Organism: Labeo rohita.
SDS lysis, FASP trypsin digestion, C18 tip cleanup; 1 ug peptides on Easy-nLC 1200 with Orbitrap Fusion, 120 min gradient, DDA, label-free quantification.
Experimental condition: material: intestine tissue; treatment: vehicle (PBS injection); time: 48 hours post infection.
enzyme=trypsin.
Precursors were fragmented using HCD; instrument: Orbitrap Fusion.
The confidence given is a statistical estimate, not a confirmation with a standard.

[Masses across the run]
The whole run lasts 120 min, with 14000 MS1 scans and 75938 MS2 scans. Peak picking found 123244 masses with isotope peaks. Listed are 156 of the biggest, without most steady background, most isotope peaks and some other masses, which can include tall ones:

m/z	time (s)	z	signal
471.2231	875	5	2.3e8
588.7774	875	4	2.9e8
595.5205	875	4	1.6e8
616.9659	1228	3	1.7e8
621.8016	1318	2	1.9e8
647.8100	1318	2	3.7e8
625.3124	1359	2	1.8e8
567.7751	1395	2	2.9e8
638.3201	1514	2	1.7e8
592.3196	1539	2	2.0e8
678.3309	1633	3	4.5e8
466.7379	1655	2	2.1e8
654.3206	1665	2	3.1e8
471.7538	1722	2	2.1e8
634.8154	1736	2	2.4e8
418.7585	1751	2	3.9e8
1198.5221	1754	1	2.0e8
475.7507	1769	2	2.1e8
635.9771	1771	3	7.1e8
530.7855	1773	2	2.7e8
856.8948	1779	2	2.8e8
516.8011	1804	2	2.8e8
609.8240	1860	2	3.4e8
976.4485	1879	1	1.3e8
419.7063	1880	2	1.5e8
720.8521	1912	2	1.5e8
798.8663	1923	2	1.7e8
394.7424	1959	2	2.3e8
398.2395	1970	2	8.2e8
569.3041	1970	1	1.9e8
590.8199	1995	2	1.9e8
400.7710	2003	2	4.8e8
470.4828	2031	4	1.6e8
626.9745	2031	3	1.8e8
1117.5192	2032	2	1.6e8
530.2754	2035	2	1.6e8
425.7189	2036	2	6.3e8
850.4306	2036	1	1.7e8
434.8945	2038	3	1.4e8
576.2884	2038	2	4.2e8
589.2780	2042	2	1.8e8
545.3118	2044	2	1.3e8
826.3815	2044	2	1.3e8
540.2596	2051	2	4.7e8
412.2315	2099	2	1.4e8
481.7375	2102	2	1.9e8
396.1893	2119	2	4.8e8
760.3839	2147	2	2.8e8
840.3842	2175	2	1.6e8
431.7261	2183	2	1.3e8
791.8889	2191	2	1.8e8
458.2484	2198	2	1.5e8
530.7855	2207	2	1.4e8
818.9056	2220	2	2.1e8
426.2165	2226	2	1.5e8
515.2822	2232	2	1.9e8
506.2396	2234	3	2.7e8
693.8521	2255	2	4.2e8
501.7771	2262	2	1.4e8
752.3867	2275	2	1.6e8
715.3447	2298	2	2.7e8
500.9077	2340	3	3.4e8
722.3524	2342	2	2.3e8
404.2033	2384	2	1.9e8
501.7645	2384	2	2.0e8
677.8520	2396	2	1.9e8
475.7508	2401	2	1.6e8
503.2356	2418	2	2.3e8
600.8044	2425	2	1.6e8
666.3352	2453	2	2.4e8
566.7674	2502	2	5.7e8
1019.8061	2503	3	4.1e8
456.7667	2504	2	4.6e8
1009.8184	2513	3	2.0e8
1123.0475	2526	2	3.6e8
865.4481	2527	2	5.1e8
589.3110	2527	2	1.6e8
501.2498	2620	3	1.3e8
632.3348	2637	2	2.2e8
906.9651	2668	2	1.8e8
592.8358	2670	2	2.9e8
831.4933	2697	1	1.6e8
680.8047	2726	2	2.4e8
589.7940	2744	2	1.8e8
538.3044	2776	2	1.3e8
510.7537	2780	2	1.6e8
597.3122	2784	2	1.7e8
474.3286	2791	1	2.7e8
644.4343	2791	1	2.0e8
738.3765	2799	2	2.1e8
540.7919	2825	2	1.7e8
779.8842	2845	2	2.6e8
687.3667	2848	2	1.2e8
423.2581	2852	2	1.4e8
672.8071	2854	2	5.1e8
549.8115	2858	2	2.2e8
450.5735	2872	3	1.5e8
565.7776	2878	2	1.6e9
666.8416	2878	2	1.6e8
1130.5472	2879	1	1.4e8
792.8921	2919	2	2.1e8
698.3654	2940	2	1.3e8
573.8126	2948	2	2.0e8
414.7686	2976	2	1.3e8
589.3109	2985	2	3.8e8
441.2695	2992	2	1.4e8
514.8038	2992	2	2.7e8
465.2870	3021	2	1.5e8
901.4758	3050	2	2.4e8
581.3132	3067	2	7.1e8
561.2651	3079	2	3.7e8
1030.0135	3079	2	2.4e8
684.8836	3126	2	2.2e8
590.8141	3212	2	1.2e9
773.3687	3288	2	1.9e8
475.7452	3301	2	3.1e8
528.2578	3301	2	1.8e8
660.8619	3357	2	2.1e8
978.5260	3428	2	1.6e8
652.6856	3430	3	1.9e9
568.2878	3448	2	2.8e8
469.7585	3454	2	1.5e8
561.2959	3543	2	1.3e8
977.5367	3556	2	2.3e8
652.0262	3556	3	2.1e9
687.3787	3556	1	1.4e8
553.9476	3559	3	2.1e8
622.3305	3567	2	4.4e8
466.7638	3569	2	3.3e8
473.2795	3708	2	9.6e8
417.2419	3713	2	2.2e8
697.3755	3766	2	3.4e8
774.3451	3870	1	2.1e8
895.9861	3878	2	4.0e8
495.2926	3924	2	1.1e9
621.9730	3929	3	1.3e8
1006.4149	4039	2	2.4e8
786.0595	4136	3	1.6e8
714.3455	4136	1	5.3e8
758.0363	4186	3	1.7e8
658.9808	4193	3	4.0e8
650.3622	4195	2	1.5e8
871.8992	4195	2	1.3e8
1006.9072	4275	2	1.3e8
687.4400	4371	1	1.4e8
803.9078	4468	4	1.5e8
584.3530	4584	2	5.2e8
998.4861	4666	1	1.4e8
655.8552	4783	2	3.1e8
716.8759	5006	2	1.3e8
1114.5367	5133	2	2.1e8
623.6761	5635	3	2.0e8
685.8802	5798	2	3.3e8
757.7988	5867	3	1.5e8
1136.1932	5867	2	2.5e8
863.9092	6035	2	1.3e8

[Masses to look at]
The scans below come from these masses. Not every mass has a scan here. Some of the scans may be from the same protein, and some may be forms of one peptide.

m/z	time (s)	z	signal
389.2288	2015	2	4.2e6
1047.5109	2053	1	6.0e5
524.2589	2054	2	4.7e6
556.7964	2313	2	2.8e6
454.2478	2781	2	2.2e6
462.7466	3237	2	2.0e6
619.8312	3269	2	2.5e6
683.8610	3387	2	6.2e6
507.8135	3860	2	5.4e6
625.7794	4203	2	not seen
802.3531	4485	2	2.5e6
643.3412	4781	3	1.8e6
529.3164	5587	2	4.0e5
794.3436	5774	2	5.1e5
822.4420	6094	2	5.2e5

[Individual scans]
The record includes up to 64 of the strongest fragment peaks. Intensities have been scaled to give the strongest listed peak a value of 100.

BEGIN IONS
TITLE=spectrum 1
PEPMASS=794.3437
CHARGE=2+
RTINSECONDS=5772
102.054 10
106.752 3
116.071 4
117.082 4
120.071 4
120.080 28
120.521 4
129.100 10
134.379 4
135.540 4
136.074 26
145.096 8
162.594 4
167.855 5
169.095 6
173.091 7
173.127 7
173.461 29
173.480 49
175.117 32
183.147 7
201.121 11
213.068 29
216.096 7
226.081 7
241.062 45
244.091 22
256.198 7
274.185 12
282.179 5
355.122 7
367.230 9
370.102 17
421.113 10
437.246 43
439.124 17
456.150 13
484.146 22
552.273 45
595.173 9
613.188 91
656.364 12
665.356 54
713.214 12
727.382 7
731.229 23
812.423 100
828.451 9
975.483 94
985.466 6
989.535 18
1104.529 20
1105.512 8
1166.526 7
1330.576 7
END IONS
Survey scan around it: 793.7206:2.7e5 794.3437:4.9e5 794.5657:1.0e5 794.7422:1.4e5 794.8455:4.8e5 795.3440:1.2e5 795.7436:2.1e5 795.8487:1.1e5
Ranked matches:
1. C[+39.9949]PENEYFLDYVR (prob. 75%)
Assigned peaks: y1 175.12, y2 274.19, y3 437.25, y4 552.27, y5 665.36, y6 812.42, y7 975.48, y8 1104.53, b2 241.06, b3 370.10, b4 484.15, b5 613.19, y10-NH3 1330.58, b5-H2O 595.17, a2 213.07, a4 456.15, int EN-CO 216.10, int EN-H2O 226.08, int EN 244.09, imm. E 102.05, imm. F 120.08, imm. Y 136.07

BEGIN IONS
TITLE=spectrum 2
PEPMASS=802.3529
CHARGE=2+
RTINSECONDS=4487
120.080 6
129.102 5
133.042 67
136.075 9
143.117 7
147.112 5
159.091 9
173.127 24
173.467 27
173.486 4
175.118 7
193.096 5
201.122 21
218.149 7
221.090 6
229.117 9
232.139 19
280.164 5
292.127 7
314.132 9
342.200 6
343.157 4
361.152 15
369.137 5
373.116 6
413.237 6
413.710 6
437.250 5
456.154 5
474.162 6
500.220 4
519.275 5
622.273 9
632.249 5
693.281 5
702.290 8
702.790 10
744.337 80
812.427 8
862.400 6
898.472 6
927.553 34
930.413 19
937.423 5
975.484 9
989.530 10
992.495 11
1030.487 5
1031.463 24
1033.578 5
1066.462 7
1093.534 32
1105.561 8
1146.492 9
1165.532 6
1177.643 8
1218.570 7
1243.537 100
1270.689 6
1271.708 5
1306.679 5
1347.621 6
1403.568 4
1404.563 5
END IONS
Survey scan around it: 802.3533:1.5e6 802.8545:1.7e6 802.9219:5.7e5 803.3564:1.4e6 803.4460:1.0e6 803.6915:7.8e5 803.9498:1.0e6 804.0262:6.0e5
Ranked matches:
1. SLC[+57.0215]PDTWPNWDGR (prob. 99%)
Assigned peaks: y1 175.12, y2 232.14, y6 744.34, y7 930.41, y8 1031.46, y9 1146.49, y10 1243.54, y10^2+ 622.27, y11 1403.57, y11^2+ 702.29, b2 201.12, b3 361.15, y11-H2O^2+ 693.28, a2 173.13, int PDT 314.13, int C[+57.0215]PD 373.12, int C[+57.0215]PDT 474.16, imm. C(cam) 133.04, imm. W 159.09, y11^2+ iso1 702.79, y11 iso1 1404.56
Looks chimeric with: C[+57.0215]PENEYFLDYVR (2+), giving y3 437.25, y6 812.43, y7 975.48, y9 1218.57

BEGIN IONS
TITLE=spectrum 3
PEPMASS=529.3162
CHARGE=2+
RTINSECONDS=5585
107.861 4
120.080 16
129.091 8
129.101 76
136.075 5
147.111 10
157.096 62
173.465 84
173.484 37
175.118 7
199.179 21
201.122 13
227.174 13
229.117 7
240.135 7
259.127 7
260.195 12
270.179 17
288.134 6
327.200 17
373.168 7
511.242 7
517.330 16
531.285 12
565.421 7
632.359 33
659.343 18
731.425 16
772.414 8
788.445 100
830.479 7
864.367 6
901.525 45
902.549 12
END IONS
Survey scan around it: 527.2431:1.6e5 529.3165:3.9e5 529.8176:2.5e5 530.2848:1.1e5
Ranked matches:
1. [+43.0058]-LLGVDGTVLK (prob. 90%)
Assigned peaks: y1 147.11, y2 260.20, y5 517.33, y6 632.36, y7 731.43, y8 788.45, y9 901.53, b1 157.10, b2 270.18, b3 327.20, a1 129.10, int TV 201.12, int VDGT 373.17

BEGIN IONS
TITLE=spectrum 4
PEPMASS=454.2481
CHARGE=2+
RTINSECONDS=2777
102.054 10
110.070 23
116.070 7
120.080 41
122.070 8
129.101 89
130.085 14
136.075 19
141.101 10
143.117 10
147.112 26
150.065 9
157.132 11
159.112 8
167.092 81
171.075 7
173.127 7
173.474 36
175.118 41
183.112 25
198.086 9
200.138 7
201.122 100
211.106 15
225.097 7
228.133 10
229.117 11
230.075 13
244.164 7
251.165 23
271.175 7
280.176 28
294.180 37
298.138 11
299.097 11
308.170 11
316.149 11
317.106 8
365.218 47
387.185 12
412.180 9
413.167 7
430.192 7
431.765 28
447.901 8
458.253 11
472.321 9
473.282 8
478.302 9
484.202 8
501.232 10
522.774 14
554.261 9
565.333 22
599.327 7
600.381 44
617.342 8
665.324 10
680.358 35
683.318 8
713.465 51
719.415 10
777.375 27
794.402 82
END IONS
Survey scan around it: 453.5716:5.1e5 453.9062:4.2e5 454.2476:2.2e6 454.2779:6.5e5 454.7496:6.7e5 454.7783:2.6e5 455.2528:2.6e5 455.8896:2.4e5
Ranked matches:
1. INDSLAFK (prob. 99%)
Assigned peaks: y1 147.11, y2 294.18, y3 365.22, y4 478.30, y5 565.33, y6 680.36, y7 794.40, b2 228.13, b4 430.19, y1-H2O 129.10, y1-NH3 130.09, y7-NH3 777.38, b2-NH3 211.11, b4-H2O 412.18, b4-NH3 413.17, a2 200.14, int DSL-H2O 298.14, int NDS-H2O 299.10, int DSL 316.15, int NDS 317.11, int DSLA 387.19, imm. F 120.08

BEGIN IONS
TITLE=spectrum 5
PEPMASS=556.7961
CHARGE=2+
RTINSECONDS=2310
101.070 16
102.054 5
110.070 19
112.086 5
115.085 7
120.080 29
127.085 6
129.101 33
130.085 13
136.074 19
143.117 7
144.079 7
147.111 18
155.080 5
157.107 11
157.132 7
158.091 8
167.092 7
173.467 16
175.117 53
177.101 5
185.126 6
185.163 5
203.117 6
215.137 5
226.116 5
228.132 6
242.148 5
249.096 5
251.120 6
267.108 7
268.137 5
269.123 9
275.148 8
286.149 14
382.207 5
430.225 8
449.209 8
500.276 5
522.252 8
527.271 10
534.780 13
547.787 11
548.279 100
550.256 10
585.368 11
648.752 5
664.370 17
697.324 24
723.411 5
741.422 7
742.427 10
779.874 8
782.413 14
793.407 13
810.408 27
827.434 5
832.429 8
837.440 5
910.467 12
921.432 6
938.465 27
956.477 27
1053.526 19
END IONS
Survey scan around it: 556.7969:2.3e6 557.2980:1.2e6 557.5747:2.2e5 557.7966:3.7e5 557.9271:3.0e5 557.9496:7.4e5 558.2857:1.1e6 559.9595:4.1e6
Ranked matches:
1. RYETFLQR (prob. 99%)
Assigned peaks: y1 175.12, y5 664.37, y6 793.41, y7 956.48, b3 449.21, b4 550.26, b5 697.32, b6 810.41, b7 938.47, y1-H2O 157.11, y1-NH3 158.09, y2-NH3 286.15, b7-NH3 921.43, a6 782.41, a7 910.47, precursor-H2O^2+ 547.79, precursor-NH3^2+ 548.28, int LQ 242.15, imm. Q 101.07, imm. E 102.05, imm. R-NH3 112.09, imm. F 120.08, imm. Y 136.07

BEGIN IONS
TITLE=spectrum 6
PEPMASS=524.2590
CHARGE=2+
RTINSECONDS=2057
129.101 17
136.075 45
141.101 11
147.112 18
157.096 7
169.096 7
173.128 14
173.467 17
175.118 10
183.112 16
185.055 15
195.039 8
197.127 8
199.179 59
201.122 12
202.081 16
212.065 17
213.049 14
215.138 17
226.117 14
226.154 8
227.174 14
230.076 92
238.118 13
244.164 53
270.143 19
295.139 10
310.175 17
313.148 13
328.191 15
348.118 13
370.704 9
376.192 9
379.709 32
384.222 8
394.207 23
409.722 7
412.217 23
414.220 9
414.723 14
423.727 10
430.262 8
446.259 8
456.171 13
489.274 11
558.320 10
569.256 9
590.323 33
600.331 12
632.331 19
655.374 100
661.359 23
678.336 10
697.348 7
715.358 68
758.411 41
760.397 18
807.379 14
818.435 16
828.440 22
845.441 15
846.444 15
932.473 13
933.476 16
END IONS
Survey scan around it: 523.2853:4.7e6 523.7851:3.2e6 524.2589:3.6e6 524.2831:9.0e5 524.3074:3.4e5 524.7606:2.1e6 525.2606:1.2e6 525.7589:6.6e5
Ranked matches:
1. DNYPQSVPK (prob. 99%)
Assigned peaks: y1 147.11, y2 244.16, y4 430.26, y5 558.32, y6 655.37, y6^2+ 328.19, y7 818.44, y7^2+ 409.72, y8 932.47, b2 230.08, y1-H2O 129.10, y2-H2O 226.15, b2-H2O 212.07, b2-NH3 213.05, a2 202.08, int PQS-H2O 295.14, int PQS 313.15, int PQSV 412.22, imm. Y 136.08, y8 iso1 933.48
Looks chimeric with: LSSPATLNSR (2+), giving y1 175.12, b2 201.12, y3 376.19, y4 489.27, y5 590.32, y6 661.36, y7 758.41, y8 845.44

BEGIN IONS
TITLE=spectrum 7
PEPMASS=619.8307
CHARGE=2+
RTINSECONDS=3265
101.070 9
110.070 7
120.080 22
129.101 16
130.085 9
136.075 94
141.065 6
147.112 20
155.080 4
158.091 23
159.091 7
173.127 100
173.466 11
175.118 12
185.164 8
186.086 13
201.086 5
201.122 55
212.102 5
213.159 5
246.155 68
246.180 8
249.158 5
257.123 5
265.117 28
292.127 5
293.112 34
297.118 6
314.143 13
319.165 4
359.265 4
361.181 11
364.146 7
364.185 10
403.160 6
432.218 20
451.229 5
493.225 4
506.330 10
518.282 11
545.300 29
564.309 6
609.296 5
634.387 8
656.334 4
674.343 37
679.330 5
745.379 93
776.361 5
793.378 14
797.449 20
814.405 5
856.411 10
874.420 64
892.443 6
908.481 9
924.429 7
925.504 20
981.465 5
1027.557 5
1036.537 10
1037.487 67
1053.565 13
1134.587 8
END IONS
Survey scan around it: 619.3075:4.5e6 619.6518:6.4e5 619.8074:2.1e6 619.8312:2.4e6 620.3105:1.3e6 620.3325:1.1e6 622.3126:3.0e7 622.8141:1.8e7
Ranked matches:
1. NAQQYQFLVK (prob. 99%)
Assigned peaks: y1 147.11, y2 246.18, y3 359.27, y4 506.33, y5 634.39, y6 797.45, y7 925.50, y8 1053.57, b2 186.09, b3 314.14, y1-H2O 129.10, y1-NH3 130.09, y7-NH3 908.48, y8-NH3 1036.54, b3-NH3 297.12, a2 158.09, imm. Q 101.07, imm. F 120.08, imm. Y 136.08
Looks chimeric with: SLYEAELADAR (2+), giving y1 175.12, b2 201.12, y2 246.16, y3 361.18, b3 364.19, y4 432.22, b4 493.23, y5 545.30, y6 674.34, y7 745.38, y8 874.42, y9 1037.49

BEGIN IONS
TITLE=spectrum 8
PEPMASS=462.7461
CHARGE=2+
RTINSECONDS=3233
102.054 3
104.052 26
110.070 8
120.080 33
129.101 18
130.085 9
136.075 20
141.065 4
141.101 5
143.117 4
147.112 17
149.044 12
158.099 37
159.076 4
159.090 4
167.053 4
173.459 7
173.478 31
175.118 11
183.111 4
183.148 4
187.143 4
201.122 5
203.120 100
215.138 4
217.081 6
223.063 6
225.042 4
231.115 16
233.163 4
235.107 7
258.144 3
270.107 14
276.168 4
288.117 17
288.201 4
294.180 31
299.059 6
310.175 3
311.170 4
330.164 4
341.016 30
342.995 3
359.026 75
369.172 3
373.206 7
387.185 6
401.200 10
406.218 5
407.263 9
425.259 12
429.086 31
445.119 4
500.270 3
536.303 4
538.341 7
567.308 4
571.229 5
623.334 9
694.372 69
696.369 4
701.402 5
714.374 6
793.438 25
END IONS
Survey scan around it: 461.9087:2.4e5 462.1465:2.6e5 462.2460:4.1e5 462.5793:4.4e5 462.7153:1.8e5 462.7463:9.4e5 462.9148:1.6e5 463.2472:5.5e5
Ranked matches:
1. MVASEIFK (prob. 99%)
Assigned peaks: y1 147.11, y2 294.18, y3 407.26, y4 536.30, y5 623.33, y6 694.37, y7 793.44, b2 231.12, y1-H2O 129.10, y1-NH3 130.09, y2-H2O 276.17, a2 203.12, int AS-H2O 141.07, int AS 159.08, int SE 217.08, int VAS 258.14, int ASE-H2O 270.11, int ASE 288.12, int SEI 330.16, int VASE 387.19, int ASEI 401.20, imm. E 102.05, imm. M 104.05, imm. F 120.08

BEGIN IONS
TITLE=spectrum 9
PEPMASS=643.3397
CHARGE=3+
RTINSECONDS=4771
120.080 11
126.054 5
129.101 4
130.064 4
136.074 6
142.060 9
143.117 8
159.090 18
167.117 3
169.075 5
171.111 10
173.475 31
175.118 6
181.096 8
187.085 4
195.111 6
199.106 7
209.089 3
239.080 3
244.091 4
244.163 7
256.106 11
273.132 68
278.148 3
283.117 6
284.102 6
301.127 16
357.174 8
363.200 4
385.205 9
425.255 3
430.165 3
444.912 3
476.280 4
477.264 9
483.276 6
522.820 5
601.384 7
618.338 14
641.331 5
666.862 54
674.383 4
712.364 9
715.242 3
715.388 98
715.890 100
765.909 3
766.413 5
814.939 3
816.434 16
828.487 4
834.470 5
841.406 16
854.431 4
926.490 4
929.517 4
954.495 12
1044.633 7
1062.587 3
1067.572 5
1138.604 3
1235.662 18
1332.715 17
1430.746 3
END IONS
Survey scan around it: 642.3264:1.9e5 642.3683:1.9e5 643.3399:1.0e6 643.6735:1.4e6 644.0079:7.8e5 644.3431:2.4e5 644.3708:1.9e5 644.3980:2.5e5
Ranked matches:
1. NWPTPPPALIEASEHLR (prob. 99%)
Assigned peaks: y1 175.12, y3 425.26, y5 641.33, y6 712.36, y7 841.41, y8 954.50, y9 1067.57, y10 1138.60, y11 1235.66, y11^2+ 618.34, y12 1332.72, y12^2+ 666.86, y13^2+ 715.39, y14^2+ 765.91, b2 301.13, b2-H2O 283.12, b2-NH3 284.10, a2 273.13, int PP-CO 167.12, int PT-CO 171.11, int PT-H2O 181.10, int PP 195.11, int PT 199.11, int PPPA 363.20, int PPPAL 476.28, imm. W 159.09, y13^2+ iso1 715.89, y14^2+ iso1 766.41

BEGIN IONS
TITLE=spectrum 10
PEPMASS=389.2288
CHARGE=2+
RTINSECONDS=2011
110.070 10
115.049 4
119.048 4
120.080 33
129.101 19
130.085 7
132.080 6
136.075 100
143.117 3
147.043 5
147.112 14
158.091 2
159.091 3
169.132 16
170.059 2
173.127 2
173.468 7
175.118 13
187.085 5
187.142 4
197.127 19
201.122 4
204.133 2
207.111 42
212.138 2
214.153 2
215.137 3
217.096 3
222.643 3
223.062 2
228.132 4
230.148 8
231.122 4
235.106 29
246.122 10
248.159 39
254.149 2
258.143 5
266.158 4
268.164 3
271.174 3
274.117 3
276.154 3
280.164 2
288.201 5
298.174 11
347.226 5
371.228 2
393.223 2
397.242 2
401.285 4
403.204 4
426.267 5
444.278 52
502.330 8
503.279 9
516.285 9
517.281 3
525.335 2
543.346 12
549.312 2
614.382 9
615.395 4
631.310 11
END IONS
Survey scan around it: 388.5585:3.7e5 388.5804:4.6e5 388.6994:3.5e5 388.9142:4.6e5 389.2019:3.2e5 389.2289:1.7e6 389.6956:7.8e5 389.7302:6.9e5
Ranked matches:
1. YAVPVTK (prob. 99%)
Assigned peaks: y1 147.11, y2 248.16, y3 347.23, y4 444.28, y4^2+ 222.64, y5 543.35, y6 614.38, b2 235.11, y1-H2O 129.10, y1-NH3 130.09, y2-H2O 230.15, y4-H2O 426.27, y5-H2O 525.34, b2-H2O 217.10, a2 207.11, int VP-CO 169.13, int VT-CO 173.13, int VP 197.13, int VT 201.12, int AVP 268.16, int PVT-H2O 280.16, int PVT 298.17, int VPVT 397.24, imm. Y 136.08

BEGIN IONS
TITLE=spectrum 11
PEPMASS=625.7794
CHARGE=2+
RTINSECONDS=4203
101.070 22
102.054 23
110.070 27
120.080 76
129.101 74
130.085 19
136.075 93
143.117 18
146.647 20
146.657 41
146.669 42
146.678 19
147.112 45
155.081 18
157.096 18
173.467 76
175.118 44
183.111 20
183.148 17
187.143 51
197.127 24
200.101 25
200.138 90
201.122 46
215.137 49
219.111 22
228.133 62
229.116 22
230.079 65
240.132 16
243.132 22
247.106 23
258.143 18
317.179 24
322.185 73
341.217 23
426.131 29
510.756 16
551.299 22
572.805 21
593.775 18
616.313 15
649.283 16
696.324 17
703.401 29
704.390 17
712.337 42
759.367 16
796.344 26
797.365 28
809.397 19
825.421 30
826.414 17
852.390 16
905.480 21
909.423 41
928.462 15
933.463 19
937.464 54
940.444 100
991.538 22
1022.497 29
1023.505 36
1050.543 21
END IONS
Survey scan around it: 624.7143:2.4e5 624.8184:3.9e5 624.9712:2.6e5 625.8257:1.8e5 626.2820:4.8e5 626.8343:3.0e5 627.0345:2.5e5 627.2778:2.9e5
Ranked matches:
1. YM[+15.9949]DIQFDFR (prob. 99%)
Assigned peaks: y1 175.12, y2 322.19, y5 712.34, y6 825.42, y7 940.44, b3 426.13, b2-CH4SO 247.11, precursor-CH4SO^2+ 593.78, imm. Q 101.07, imm. F 120.08, imm. Y 136.08

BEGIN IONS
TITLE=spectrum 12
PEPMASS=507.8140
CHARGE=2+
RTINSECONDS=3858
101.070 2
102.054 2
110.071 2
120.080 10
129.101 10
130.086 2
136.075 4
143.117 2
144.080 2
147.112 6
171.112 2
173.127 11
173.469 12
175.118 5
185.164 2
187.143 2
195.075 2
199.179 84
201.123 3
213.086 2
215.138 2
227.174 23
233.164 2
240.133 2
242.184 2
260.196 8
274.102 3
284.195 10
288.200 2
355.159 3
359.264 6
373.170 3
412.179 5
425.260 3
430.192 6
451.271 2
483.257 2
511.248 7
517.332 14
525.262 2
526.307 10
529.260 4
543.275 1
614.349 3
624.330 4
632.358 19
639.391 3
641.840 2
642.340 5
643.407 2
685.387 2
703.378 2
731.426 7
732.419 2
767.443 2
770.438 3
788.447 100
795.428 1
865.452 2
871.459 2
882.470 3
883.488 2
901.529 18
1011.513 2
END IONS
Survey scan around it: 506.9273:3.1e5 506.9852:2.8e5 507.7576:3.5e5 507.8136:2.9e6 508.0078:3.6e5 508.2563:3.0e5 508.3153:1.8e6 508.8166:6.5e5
Against scan 3, the neutral mass is about 43.00 Da lighter. The peaks in common include scan 3's y1, y2, y5, y6, y7, y8 and y9. Moved by the same mass: that scan's b2 to 227.17, b3 to 284.20.
Ranked matches:
1. LLGVDGTVLK (prob. 99%)
Assigned peaks: y1 147.11, y2 260.20, y3 359.26, y5 517.33, y6 632.36, y7 731.43, y8 788.45, y9 901.53, y9^2+ 451.27, b2 227.17, b3 284.20, y1-H2O 129.10, y1-NH3 130.09, y2-H2O 242.18, y6-H2O 614.35, y8-H2O 770.44, a2 199.18, int LG-CO 143.12, int LG 171.11, int TV-CO 173.13, int TV 201.12, int DGT 274.10, int VDGT 373.17

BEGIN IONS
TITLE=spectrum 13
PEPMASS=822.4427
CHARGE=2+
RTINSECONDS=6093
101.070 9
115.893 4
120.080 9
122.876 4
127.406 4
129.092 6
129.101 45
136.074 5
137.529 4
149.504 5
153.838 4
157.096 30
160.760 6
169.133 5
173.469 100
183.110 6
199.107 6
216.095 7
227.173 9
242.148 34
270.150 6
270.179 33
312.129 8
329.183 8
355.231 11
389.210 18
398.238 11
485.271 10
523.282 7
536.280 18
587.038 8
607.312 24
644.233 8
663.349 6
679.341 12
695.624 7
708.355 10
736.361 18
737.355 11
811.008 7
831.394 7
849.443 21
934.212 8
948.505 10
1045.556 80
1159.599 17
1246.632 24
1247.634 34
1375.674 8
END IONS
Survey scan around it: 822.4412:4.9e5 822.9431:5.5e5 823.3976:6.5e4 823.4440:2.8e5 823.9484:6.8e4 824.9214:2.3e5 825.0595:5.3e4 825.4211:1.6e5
Ranked matches:
1. [+43.0058]-LLQSNPVLEAFGNAK (prob. 85%)
Assigned peaks: y4 389.21, y5 536.28, y6 607.31, y7 736.36, y8 849.44, y9 948.51, y10 1045.56, y10^2+ 523.28, y11 1159.60, y12 1246.63, b1 157.10, b2 270.18, b3 398.24, b4 485.27, b6-NH3 679.34, a1 129.10, int QS 216.10, int LQ 242.15, imm. Q 101.07, imm. F 120.08, y12 iso1 1247.63

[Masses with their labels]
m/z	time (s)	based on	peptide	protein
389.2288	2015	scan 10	YAVPVTK	Unconventional myosin-Ic (A0ABQ8M132)
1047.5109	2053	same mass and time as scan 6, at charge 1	DNYPQSVPK	Unconventional myosin-Ic (A0ABQ8M132)
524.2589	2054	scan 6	DNYPQSVPK	Unconventional myosin-Ic (A0ABQ8M132)
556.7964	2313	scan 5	RYETFLQR	Unconventional myosin-Ic (A0ABQ8M132)
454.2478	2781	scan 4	INDSLAFK	Unconventional myosin-Ic (A0ABQ8M132)
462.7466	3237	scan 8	MVASEIFK	Unconventional myosin-Ic (A0ABQ8M132)
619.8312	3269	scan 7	NAQQYQFLVK	Unconventional myosin-Ic (A0ABQ8M132)
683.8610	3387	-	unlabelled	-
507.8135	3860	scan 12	LLGVDGTVLK	Unconventional myosin-Ic (A0ABQ8M132)
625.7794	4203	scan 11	YM[+15.9949]DIQFDFR	Unconventional myosin-Ic (A0ABQ8M132)
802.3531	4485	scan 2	SLC[+57.0215]PDTWPNWDGR	Unconventional myosin-Ic (A0ABQ8M132)
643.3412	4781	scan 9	NWPTPPPALIEASEHLR	Unconventional myosin-Ic (A0ABQ8M132)
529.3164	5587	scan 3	[+43.0058]-LLGVDGTVLK	Unconventional myosin-Ic (A0ABQ8M132)
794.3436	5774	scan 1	C[+39.9949]PENEYFLDYVR (uncertain)	Unconventional myosin-Ic (A0ABQ8M132), if the peptide is right
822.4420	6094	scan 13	[+43.0058]-LLQSNPVLEAFGNAK	Unconventional myosin-Ic (A0ABQ8M132)

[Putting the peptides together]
- Scans 2, 3, 4, 5, 6, 7, 8, 9, 10, 11, 12 and 13: 11 peptides of Unconventional myosin-Ic (H4Q32_013197, A0ABQ8M132). These scans cover residues 140-154, 167-175, 243-252, 324-333, 380-387, 622-629, 632-644, 769-785, 812-819, 823-831 and 858-864 of its 954 residues. Scan 1 may belong here too.